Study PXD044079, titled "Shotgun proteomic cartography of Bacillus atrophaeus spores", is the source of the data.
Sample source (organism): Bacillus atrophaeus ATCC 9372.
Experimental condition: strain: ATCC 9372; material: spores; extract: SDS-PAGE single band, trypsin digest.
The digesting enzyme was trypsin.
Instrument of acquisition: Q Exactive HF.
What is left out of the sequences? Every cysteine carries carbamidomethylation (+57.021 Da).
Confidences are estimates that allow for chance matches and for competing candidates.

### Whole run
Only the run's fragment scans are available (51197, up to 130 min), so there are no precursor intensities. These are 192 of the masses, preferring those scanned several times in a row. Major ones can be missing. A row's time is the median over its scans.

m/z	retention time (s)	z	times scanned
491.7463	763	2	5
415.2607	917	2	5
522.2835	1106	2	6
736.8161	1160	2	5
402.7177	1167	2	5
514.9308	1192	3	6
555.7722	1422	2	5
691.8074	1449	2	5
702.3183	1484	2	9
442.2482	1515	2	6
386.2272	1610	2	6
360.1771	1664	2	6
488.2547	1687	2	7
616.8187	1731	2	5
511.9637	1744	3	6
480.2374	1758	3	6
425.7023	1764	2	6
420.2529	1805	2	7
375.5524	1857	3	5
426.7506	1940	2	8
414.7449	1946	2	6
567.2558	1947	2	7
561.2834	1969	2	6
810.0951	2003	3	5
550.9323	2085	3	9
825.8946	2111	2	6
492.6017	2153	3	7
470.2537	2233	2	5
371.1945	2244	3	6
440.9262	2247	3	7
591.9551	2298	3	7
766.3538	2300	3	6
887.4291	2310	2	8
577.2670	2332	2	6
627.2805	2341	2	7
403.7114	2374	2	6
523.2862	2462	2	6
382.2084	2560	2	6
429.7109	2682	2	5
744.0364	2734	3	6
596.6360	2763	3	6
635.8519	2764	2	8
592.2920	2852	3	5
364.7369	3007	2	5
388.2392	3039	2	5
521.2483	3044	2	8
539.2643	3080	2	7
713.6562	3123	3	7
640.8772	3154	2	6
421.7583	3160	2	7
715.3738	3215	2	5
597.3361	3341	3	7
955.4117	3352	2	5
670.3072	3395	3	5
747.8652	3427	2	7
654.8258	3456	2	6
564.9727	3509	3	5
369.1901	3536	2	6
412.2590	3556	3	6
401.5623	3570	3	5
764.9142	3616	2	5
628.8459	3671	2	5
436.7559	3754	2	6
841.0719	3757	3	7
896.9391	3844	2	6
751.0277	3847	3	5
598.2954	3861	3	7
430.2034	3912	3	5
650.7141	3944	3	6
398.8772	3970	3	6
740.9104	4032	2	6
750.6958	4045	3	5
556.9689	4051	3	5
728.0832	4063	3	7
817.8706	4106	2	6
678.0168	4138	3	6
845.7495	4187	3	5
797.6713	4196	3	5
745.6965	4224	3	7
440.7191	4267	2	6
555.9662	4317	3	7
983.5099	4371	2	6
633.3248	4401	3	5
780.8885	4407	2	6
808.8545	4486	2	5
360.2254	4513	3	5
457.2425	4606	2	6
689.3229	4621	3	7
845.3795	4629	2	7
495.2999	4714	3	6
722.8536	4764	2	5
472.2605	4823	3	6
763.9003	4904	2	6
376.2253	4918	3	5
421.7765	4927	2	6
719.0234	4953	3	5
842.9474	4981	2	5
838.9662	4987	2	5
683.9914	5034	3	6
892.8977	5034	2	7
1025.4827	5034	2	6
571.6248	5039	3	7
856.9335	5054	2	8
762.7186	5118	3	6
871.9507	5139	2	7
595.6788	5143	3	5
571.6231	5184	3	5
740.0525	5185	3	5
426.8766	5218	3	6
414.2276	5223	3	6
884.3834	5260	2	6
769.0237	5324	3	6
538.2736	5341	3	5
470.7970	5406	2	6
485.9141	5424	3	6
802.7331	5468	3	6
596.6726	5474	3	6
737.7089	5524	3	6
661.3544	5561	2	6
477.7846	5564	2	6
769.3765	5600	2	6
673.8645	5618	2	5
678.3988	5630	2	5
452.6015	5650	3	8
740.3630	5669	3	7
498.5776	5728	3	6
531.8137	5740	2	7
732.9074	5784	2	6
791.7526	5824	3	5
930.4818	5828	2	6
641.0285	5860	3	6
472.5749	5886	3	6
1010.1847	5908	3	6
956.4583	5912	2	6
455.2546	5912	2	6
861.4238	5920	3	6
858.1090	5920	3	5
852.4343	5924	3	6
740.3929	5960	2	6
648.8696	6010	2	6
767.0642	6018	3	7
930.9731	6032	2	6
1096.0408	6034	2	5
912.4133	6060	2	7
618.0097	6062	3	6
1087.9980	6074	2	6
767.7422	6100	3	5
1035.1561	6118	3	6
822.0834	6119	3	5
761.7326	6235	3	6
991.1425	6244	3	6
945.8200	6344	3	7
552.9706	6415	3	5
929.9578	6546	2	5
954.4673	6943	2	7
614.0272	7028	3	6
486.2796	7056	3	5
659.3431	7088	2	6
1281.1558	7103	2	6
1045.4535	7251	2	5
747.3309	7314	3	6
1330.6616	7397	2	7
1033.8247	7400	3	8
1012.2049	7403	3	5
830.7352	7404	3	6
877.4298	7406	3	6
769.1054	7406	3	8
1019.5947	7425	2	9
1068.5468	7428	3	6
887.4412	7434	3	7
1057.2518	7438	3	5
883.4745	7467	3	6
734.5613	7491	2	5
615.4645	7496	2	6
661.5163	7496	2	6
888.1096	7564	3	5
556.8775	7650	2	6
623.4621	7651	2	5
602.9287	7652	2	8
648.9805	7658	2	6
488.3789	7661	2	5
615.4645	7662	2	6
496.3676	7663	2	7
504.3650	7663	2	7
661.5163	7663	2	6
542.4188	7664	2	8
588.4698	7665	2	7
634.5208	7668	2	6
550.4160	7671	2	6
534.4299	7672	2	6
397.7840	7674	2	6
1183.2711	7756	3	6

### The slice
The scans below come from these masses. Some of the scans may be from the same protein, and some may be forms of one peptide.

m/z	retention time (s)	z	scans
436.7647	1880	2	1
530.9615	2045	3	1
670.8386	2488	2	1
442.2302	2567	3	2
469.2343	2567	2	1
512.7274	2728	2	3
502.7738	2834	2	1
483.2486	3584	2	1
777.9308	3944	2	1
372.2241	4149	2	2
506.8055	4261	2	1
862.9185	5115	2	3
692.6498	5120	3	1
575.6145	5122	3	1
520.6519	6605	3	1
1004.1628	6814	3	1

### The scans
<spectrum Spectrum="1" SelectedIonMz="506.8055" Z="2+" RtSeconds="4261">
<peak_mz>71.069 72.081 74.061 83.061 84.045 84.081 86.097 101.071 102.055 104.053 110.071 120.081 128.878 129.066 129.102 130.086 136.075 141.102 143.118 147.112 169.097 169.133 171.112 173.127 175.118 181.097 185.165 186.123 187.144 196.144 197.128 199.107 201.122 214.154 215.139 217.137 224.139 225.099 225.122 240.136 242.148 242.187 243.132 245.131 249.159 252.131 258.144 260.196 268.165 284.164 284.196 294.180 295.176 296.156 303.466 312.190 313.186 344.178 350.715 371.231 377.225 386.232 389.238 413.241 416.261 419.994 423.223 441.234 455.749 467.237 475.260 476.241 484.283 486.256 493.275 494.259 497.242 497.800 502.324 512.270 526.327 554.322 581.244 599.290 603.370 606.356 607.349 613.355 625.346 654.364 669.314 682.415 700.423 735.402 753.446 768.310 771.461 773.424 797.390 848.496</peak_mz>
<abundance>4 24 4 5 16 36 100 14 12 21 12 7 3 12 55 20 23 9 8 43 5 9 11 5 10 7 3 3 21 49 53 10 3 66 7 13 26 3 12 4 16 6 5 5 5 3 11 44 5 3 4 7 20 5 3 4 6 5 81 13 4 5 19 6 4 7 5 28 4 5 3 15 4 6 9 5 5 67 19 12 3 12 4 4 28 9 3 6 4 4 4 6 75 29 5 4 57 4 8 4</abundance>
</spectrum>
Likeliest peptide: QIAPTIELK [0.99]
Protein: Iron-dicitrate ABC transporter (Binding lipoprotein) (BATR1942_01345, A0ABM5LTP1)
Fragment annotation: 74.061 imm(T), 84.045 imm(E-H2O), 84.081 imm(K-NH3), 86.097 imm(L/I), 101.071 a1, 102.055 imm(E), 129.102 y1-H2O, 130.086 y1-NH3, 141.102 internal AP-CO, 147.112 y1, 169.097 internal AP, 171.112 internal PT-CO, 181.097 internal PT-H2O, 187.144 internal TI-CO, 197.128 internal TI-H2O, 199.107 internal PT, 214.154 a2, 215.139 internal TI, 224.139 b2-H2O, 225.122 b2-NH3, 242.148 b2, 242.187 y2-H2O, 243.132 internal IE, 260.196 y2, 294.180 internal PTI-H2O, 295.176 b3-H2O, 296.156 b3-NH3, 312.190 internal PTI, 313.186 b3, 344.178 internal TIE, 350.715 y6++, 371.231 y3-H2O, 377.225 y7-H2O++, 386.232 y7++, 389.238 y3, 441.234 internal PTIE, 493.275 b5-H2O, 494.259 b5-NH3, 497.800 parent-H2O++, 502.324 y4, 603.370 y5, 606.356 b6-H2O, 607.349 b6-NH3, 682.415 y6-H2O, 700.423 y6, 735.402 b7-H2O, 753.446 y7-H2O, 771.461 y7

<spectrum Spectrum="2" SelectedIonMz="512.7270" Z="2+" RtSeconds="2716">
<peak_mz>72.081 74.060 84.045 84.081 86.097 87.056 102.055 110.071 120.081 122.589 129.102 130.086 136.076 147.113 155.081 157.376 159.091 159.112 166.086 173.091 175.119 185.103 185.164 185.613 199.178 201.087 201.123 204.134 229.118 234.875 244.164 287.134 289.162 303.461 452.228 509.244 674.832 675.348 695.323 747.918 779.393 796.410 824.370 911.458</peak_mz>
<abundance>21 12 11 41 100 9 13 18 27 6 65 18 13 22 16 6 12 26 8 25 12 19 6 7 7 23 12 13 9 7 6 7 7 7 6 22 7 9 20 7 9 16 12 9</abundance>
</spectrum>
Likeliest peptide: AEEWGYNR [0.99]
Protein: Alkanal monooxygenase (BATR1942_14975, A0ABN3ZI04)
Fragment annotation: 84.045 imm(E-H2O), 87.056 imm(N), 102.055 imm(E), 136.076 imm(Y), 159.091 imm(W), 173.091 a2, 175.119 y1, 201.087 b2, 289.162 y2, 452.228 y3, 509.244 y4, 695.323 y5, 824.370 y6

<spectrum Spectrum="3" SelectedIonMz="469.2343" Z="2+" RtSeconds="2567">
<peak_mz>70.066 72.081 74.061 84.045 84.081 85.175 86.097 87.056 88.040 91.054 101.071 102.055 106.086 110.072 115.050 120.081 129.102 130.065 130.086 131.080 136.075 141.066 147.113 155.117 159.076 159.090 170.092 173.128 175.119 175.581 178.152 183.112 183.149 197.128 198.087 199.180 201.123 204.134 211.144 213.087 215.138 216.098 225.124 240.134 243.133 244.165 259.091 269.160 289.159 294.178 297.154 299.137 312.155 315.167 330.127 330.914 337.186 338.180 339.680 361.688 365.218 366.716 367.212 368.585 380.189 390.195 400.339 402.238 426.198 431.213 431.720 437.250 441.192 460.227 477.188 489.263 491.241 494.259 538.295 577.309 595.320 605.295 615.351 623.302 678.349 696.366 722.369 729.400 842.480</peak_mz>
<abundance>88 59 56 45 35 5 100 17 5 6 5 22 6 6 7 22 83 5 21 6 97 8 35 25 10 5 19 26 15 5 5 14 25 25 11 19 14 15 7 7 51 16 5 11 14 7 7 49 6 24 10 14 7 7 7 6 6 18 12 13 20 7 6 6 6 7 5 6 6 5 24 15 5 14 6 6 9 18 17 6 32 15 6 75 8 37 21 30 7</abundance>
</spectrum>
Likeliest peptide: GGTVEEAFK [0.99]
Protein: Alkanal monooxygenase (BATR1942_14975, A0ABN3ZI04)
Fragment annotation: 72.081 imm(V), 74.061 imm(T), 84.045 imm(E-H2O), 84.081 imm(K-NH3), 87.056 a2, 102.055 imm(E), 115.050 b2, 120.081 imm(F), 129.102 y1-H2O, 130.086 y1-NH3, 147.113 y1, 198.087 b3-H2O, 216.098 b3, 294.178 y2, 297.154 b4-H2O, 312.155 y5++, 315.167 b4, 330.127 internal EEA, 361.688 y6++, 365.218 y3, 426.198 b5-H2O, 431.720 y8-H2O++, 460.227 parent-H2O++, 494.259 y4, 605.295 y5-H2O, 623.302 y5, 722.369 y6
Apparently also in the isolation window: ELTGTVYR (2+), giving 175.119 y1, 243.133 b2, 338.180 y2, 437.250 y3, 538.295 y4, 595.320 y5, 696.366 y6

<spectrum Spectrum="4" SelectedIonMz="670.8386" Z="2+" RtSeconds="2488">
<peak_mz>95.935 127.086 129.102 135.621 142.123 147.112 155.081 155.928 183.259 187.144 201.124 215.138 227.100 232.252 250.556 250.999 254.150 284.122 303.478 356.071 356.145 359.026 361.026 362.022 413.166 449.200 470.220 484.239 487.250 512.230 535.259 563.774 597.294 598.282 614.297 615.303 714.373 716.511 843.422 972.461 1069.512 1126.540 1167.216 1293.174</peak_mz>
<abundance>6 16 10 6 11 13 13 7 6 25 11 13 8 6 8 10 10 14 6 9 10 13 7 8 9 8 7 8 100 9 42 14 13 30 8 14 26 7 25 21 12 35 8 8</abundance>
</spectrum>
Likeliest peptide: LTGPEEVQPNEK [0.99]
Protein: Lipoprotein (BATR1942_13120, A0ABN3ZBV2)
Fragment annotation: 127.086 internal GP-CO, 129.102 y1-H2O, 147.112 y1, 155.081 internal GP, 187.144 a2, 215.138 b2, 227.100 internal PE, 254.150 b3-H2O, 284.122 internal GPE, 356.145 internal PEE, 413.166 internal GPEE, 470.220 y4-NH3, 487.250 y4, 535.259 y9++, 563.774 y10++, 597.294 y5-H2O, 598.282 y5-NH3, 614.297 y11++, 615.303 y5, 714.373 y6, 843.422 y7, 972.461 y8, 1069.512 y9, 1126.540 y10

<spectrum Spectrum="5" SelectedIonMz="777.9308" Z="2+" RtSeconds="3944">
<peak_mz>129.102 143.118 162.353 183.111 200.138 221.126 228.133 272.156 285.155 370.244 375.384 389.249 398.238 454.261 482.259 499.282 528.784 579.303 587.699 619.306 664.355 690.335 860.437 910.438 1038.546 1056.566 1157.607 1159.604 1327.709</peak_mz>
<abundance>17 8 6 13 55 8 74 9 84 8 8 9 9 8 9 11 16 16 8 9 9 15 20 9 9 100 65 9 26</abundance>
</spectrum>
Likeliest peptide: NLGITPVGIADDNKK [0.99]
Protein: Iron-dicitrate ABC transporter (Binding lipoprotein) (BATR1942_01345, A0ABM5LTP1)
Fragment annotation: 129.102 y1-H2O, 200.138 a2, 228.133 b2, 285.155 b3, 370.244 a4, 389.249 y3, 398.238 b4, 482.259 b5-NH3, 499.282 b5, 528.784 y10++, 579.303 y11++, 619.306 y5, 664.355 y13++, 690.335 y6, 860.437 y8, 1038.546 y10-H2O, 1056.566 y10, 1157.607 y11, 1327.709 y13

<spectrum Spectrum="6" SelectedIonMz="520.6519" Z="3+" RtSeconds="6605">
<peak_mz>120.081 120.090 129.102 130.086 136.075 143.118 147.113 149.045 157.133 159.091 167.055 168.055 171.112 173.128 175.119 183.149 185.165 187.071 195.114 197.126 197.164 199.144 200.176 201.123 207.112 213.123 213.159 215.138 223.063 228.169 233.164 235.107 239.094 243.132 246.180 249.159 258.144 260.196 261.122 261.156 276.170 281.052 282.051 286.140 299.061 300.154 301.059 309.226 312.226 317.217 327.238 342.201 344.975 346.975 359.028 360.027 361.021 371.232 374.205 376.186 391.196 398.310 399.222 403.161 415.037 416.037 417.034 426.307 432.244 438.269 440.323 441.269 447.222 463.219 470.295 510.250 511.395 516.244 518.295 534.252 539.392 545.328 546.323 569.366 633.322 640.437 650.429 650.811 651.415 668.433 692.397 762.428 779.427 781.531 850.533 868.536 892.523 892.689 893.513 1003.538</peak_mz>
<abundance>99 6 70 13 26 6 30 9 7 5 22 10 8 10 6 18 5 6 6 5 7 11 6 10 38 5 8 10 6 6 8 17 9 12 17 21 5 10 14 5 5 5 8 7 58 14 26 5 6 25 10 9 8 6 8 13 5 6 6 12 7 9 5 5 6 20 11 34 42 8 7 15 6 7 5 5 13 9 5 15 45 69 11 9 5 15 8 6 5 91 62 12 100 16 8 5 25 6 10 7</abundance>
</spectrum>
Likeliest peptide: KVVVLELSFLDAVK [0.99]
Protein: Iron-dicitrate ABC transporter (Binding lipoprotein) (BATR1942_01345, A0ABM5LTP1)
Fragment annotation: 120.081 imm(F), 129.102 y1-H2O, 130.086 y1-NH3, 143.118 internal AV-CO, 147.113 y1, 171.112 internal AV, 173.128 internal LS-CO, 185.165 internal VL-CO, 187.071 internal DA, 199.144 internal VV, 200.176 a2, 201.123 internal LS, 207.112 internal SF-CO, 213.159 internal VL, 215.138 internal LE-CO, 228.169 b2, 235.107 internal SF, 243.132 internal LE, 246.180 y2, 286.140 internal DAV, 300.154 internal LDA, 309.226 b3-H2O, 312.226 internal VVL, 317.217 y3, 327.238 b3, 342.201 internal VLE, 376.186 internal FLD, 398.310 a4, 399.222 internal LDAV, 426.307 b4, 432.244 y4, 441.269 internal VVLE, 447.222 internal FLDA, 463.219 internal SFLD, 511.395 a5, 539.392 b5, 545.328 y5, 640.437 a6, 650.429 b6-H2O, 668.433 b6, 692.397 y6, 779.427 y7, 850.533 b8-H2O, 1003.538 y9-H2O

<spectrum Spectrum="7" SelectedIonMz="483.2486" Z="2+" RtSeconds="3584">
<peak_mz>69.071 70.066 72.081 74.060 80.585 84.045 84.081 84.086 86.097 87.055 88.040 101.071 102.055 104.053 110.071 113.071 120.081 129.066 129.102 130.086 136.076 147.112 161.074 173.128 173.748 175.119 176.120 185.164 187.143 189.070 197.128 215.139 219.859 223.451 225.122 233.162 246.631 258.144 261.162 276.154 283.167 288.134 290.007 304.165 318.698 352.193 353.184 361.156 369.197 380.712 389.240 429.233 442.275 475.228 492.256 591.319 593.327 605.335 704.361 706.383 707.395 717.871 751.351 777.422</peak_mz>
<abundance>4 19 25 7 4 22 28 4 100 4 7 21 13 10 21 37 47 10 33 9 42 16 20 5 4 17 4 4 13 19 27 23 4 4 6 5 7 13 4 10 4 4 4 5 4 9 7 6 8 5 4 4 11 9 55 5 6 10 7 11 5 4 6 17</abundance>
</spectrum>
Likeliest peptide: GMATLPGYR [0.99]
Protein: YitI (BATR1942_03135, A0ABM5LV12)
Fragment annotation: 70.066 imm(P), 74.060 imm(T), 86.097 imm(L/I), 104.053 imm(M), 136.076 imm(Y), 161.074 a2, 175.119 y1, 176.120 y1 isotope, 189.070 b2, 246.631 y4++, 361.156 b4, 475.228 y4-NH3, 492.256 y4, 605.335 y5, 706.383 y6, 777.422 y7

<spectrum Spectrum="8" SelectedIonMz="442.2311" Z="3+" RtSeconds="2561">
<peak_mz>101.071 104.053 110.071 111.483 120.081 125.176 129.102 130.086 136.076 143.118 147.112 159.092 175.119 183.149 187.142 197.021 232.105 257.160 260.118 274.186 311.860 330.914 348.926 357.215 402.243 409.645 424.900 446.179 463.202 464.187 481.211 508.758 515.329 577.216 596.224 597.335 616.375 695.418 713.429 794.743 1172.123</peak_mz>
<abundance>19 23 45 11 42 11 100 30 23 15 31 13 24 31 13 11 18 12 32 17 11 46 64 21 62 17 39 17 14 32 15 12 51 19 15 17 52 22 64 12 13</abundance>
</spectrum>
Likeliest peptide: QQHSMPTIQVR [0.99]
Protein: Lipoprotein (BATR1942_13120, A0ABN3ZBV2)
Fragment annotation: 101.071 a1, 104.053 imm(M), 110.071 imm(H), 175.119 y1, 232.105 b4-H2O++, 257.160 y2-NH3, 274.186 y2, 357.215 y6++, 402.243 y3, 463.202 b4-H2O, 464.187 b4-NH3, 481.211 b4, 515.329 y4, 616.375 y5, 695.418 y6-H2O, 713.429 y6

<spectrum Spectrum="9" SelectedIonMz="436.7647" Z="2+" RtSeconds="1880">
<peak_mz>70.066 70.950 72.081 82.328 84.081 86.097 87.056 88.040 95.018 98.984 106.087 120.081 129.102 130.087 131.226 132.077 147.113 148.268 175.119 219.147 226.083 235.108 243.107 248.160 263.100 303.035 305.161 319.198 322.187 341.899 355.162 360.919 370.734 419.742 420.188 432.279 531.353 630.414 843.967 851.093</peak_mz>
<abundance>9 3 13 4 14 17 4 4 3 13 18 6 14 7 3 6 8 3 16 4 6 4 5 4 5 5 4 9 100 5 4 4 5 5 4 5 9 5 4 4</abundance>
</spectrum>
Likeliest peptide: NQVVLATK [0.99]
Protein: Aldo/keto reductase specific for NADPH (BATR1942_02385, A0ABM5LUK8)
Fragment annotation: 72.081 imm(V), 84.081 imm(K-NH3), 86.097 imm(L/I), 87.056 a1, 129.102 y1-H2O, 130.087 y1-NH3, 147.113 y1, 226.083 b2-NH3, 243.107 b2, 248.160 y2, 319.198 y3, 370.734 y7-H2O++, 432.279 y4, 531.353 y5, 630.414 y6

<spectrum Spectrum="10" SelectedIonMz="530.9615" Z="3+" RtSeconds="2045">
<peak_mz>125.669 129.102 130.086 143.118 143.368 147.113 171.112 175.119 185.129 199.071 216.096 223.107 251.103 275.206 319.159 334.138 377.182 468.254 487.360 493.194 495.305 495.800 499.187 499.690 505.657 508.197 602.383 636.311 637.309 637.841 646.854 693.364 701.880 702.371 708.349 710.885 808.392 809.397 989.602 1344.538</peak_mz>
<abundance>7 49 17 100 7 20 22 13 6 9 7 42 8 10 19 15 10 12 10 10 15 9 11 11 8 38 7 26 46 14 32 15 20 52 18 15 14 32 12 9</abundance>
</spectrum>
Likeliest peptide: GIQSSETSAKDVLKK [0.99]
Protein: Iron-dicitrate ABC transporter (Binding lipoprotein) (BATR1942_01345, A0ABM5LTP1)
Fragment annotation: 129.102 y1-H2O, 130.086 y1-NH3, 143.118 a2, 147.113 y1, 171.112 b2, 216.096 internal QS, 275.206 y2, 487.360 y4, 495.305 y9++, 602.383 y5, 646.854 y12++, 701.880 y13-H2O++, 702.371 y13-NH3++, 710.885 y13++, 989.602 y9

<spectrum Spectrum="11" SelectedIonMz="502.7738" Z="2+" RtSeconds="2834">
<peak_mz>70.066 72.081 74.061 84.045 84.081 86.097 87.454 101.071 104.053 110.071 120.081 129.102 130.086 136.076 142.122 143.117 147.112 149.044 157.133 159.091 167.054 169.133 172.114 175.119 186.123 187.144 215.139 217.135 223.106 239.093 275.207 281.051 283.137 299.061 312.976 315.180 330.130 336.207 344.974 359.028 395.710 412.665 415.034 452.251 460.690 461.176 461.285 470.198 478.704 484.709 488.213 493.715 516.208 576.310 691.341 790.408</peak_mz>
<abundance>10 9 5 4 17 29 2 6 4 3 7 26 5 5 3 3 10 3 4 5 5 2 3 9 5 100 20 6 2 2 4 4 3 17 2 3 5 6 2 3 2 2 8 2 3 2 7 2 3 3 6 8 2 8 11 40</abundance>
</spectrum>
Likeliest peptide: TIVDDWKK [0.99]
Protein: Iron-dicitrate ABC transporter (Binding lipoprotein) (BATR1942_01345, A0ABM5LTP1)
Fragment annotation: 72.081 imm(V), 74.061 a1, 84.081 imm(K-NH3), 86.097 imm(L/I), 129.102 y1-H2O, 130.086 y1-NH3, 147.112 y1, 159.091 imm(W), 187.144 a2, 215.139 b2, 275.207 y2, 315.180 internal WK, 330.130 internal VDD, 395.710 y6++, 452.251 y7++, 461.285 y3, 516.208 internal VDDW, 576.310 y4, 691.341 y5, 790.408 y6

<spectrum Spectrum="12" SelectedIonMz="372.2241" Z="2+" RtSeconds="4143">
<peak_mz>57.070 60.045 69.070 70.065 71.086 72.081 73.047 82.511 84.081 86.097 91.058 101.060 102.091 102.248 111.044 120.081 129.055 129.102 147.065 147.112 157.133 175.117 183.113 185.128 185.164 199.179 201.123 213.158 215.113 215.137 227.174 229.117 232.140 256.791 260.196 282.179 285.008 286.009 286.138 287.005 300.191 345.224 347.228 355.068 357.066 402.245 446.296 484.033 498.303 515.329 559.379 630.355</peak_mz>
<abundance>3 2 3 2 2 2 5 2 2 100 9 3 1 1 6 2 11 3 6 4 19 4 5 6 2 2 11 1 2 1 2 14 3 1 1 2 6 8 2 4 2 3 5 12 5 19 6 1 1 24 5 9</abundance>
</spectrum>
Likeliest peptide: IDLGLGR [0.99]
Protein: Alkanal monooxygenase (BATR1942_14975, A0ABN3ZI04)
Fragment annotation: 86.097 imm(L/I), 175.117 y1, 201.123 a2, 215.113 y2-NH3, 229.117 b2, 232.140 y2, 286.138 internal DLG, 345.224 y3, 402.245 y4, 498.303 y5-NH3, 515.329 y5, 630.355 y6

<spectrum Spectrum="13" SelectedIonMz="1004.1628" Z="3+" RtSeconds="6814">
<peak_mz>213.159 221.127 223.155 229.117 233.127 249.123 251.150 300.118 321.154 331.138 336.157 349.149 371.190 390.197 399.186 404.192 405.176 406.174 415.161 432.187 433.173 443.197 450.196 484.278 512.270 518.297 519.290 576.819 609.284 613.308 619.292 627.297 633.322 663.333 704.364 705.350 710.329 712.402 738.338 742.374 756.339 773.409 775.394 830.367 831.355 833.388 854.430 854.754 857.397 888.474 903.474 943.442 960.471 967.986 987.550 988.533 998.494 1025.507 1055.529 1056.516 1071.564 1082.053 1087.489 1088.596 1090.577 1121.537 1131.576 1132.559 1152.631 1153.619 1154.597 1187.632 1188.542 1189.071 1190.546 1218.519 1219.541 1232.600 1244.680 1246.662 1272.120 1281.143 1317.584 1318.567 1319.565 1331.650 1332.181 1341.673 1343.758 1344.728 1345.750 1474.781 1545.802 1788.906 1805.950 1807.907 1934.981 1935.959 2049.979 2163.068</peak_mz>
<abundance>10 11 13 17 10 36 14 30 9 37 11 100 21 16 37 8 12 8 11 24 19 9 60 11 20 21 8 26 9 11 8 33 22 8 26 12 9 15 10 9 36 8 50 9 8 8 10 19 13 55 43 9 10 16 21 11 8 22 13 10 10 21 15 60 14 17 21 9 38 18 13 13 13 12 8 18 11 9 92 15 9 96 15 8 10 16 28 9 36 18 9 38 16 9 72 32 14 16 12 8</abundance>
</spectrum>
Likeliest peptide: NSFTPSDVLDEPYAMVGVTVIAADKNEK [0.99]
Protein: Alkanal monooxygenase (BATR1942_14975, A0ABN3ZI04)
Fragment annotation: 213.159 internal VL, 221.127 internal FT-CO, 229.117 internal LD, 249.123 internal FT, 300.118 internal PSD, 321.154 a3, 331.138 b3-H2O, 349.149 b3, 371.190 internal IAAD, 390.197 y3, 399.186 internal PSDV, 432.187 b4-H2O, 433.173 b4-NH3, 450.196 b4, 512.270 internal PSDVL, 518.297 y4, 619.292 internal PYAMVG, 627.297 internal PSDVLD, 633.322 y5, 704.364 y6, 773.409 y15++, 775.394 y7, 830.367 b8-H2O, 831.355 b8-NH3, 888.474 y8, 903.474 y17++, 943.442 b9-H2O, 967.986 y18++, 987.550 y9, 998.494 parent-NH3+++, 1025.507 y19++, 1071.564 y10-NH3, 1082.053 y20++, 1088.596 y10, 1131.576 y21++, 1232.600 y23++, 1244.680 y12, 1272.120 y24-H2O++, 1281.143 y24++, 1331.650 y25++, 1343.758 y13, 1474.781 y14, 1545.802 y15, 1788.906 y17-NH3, 1805.950 y17, 1934.981 y18, 2049.979 y19, 2163.068 y20

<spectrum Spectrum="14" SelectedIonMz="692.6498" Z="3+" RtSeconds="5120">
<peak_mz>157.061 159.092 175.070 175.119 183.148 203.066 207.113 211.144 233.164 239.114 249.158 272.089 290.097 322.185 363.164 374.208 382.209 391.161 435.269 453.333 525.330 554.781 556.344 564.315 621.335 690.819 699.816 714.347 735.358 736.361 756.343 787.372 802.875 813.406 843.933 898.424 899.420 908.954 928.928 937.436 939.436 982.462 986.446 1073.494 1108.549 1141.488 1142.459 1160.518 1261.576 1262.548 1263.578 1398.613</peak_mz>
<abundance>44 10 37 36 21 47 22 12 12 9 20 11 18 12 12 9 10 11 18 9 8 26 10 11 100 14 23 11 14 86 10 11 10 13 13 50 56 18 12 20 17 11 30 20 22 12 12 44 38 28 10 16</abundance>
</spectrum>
Likeliest peptide: SDSFQLHTSSSYDGEIFR [0.99]
Protein: Iron-dicitrate ABC transporter (Binding lipoprotein) (BATR1942_01345, A0ABM5LTP1)
Fragment annotation: 175.070 a2, 175.119 y1, 203.066 b2, 239.114 internal HT, 272.089 b3-H2O, 290.097 b3, 322.185 y2, 363.164 internal SFQ, 435.269 y3, 564.315 y4, 621.335 y5, 690.819 y12-H2O++, 699.816 y12++, 736.361 y6, 899.420 y7, 928.928 y16-NH3++, 937.436 y16++, 986.446 y8, 1073.494 y9, 1160.518 y10, 1261.576 y11, 1398.613 y12

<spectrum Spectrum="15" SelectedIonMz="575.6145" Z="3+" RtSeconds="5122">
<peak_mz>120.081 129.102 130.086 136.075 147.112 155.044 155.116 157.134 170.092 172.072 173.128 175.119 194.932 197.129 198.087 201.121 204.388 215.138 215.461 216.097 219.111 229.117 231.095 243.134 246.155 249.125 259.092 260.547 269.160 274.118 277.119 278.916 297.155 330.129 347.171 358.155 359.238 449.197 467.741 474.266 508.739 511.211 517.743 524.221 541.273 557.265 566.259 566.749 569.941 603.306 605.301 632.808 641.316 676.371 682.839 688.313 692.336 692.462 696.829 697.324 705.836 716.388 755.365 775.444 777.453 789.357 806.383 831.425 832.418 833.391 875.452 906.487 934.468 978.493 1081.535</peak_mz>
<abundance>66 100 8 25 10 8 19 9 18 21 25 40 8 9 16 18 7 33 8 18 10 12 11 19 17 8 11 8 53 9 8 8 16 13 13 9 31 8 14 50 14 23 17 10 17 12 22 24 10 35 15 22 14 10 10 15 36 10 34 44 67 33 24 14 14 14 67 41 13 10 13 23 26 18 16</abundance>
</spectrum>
Compared with scan 3, this peptide measures about 787.37 Da heavier. Shared peaks include that scan's b3. Shifted by that mass, divided by the ion's charge: that scan's y1 to 934.468 (y8 here), y2 to 1081.535 (y9 here), y5++ to 705.836 (y12++ here), y6++ to 755.365 (y13++ here).
Likeliest peptide: GGTVEEAFKNSMDLAR [0.99]
Protein: Alkanal monooxygenase (BATR1942_14975, A0ABN3ZI04)
Fragment annotation: 120.081 imm(F), 173.128 internal TV-CO, 175.119 y1, 198.087 b3-H2O, 201.121 internal TV, 216.097 b3, 219.111 internal AF, 229.117 internal VE, 231.095 internal EE-CO, 246.155 y2, 259.092 internal EE, 297.155 b4-H2O, 330.129 internal EEA, 359.238 y3, 467.741 y8++, 474.266 y4, 508.739 b10-NH3++, 541.273 y9++, 569.941 parent-NH3+++, 605.301 y5, 632.808 y11-NH3++, 641.316 y11++, 692.336 y6, 696.829 y12-H2O++, 697.324 y12-NH3++, 705.836 y12++, 755.365 y13++, 789.357 y7-NH3, 806.383 y7, 934.468 y8, 1081.535 y9

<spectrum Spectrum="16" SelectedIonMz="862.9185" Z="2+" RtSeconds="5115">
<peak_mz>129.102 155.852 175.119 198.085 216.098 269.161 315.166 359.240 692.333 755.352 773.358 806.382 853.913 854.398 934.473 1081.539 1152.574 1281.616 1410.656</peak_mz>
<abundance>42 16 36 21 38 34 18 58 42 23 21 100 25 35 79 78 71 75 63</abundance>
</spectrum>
Same neutral mass as scan 15, in a different charge state and at about the same time. The peaks in common include that scan's b3, y1, y3, y6, y7, y8 and y9.
Likeliest peptide: GGTVEEAFKNSMDLAR [0.99]
Protein: Alkanal monooxygenase (BATR1942_14975, A0ABN3ZI04)
Fragment annotation: 175.119 y1, 198.085 b3-H2O, 216.098 b3, 315.166 b4, 359.240 y3, 692.333 y6, 773.358 b8-H2O, 806.382 y7, 853.913 parent-H2O++, 854.398 parent-NH3++, 934.473 y8, 1081.539 y9, 1152.574 y10, 1281.616 y11, 1410.656 y12

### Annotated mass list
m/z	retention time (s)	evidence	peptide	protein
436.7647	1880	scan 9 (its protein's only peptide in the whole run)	NQVVLATK	Aldo/keto reductase specific for NADPH (A0ABM5LUK8) (rests on one peptide)
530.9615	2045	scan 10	GIQSSETSAKDVLKK	Iron-dicitrate ABC transporter (Binding lipoprotein) (A0ABM5LTP1)
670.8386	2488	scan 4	LTGPEEVQPNEK	Lipoprotein (A0ABN3ZBV2)
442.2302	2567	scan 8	QQHSMPTIQVR	Lipoprotein (A0ABN3ZBV2)
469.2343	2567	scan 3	GGTVEEAFK	Alkanal monooxygenase (A0ABN3ZI04)
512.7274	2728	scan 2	AEEWGYNR	Alkanal monooxygenase (A0ABN3ZI04)
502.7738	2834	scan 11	TIVDDWKK	Iron-dicitrate ABC transporter (Binding lipoprotein) (A0ABM5LTP1)
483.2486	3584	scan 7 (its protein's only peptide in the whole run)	GMATLPGYR	YitI (A0ABM5LV12) (rests on one peptide)
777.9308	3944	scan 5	NLGITPVGIADDNKK	Iron-dicitrate ABC transporter (Binding lipoprotein) (A0ABM5LTP1)
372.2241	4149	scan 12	IDLGLGR	Alkanal monooxygenase (A0ABN3ZI04)
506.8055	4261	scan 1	QIAPTIELK	Iron-dicitrate ABC transporter (Binding lipoprotein) (A0ABM5LTP1)
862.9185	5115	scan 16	GGTVEEAFKNSMDLAR	Alkanal monooxygenase (A0ABN3ZI04)
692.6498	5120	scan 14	SDSFQLHTSSSYDGEIFR	Iron-dicitrate ABC transporter (Binding lipoprotein) (A0ABM5LTP1)
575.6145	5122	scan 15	GGTVEEAFKNSMDLAR	Alkanal monooxygenase (A0ABN3ZI04)
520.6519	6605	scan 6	KVVVLELSFLDAVK	Iron-dicitrate ABC transporter (Binding lipoprotein) (A0ABM5LTP1)
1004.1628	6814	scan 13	NSFTPSDVLDEPYAMVGVTVIAADKNEK	Alkanal monooxygenase (A0ABN3ZI04)

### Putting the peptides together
- Scans 1, 5, 6, 10, 11 and 14: 6 peptides of Iron-dicitrate ABC transporter (Binding lipoprotein) (BATR1942_01345, A0ABM5LTP1). These scans cover residues 62-90, 141-149, 208-225, 264-271 and 299-313 of its 317 residues.
- Scans 2, 3, 12, 13, 15 and 16: 5 peptides of Alkanal monooxygenase (BATR1942_14975, A0ABN3ZI04). These scans cover residues 22-37, 39-46, 109-115 and 210-237 of its 336 residues.
- Scans 4 and 8: 2 peptides of Lipoprotein (BATR1942_13120, A0ABN3ZBV2). These scans cover residues 39-50 and 118-128 of its 150 residues.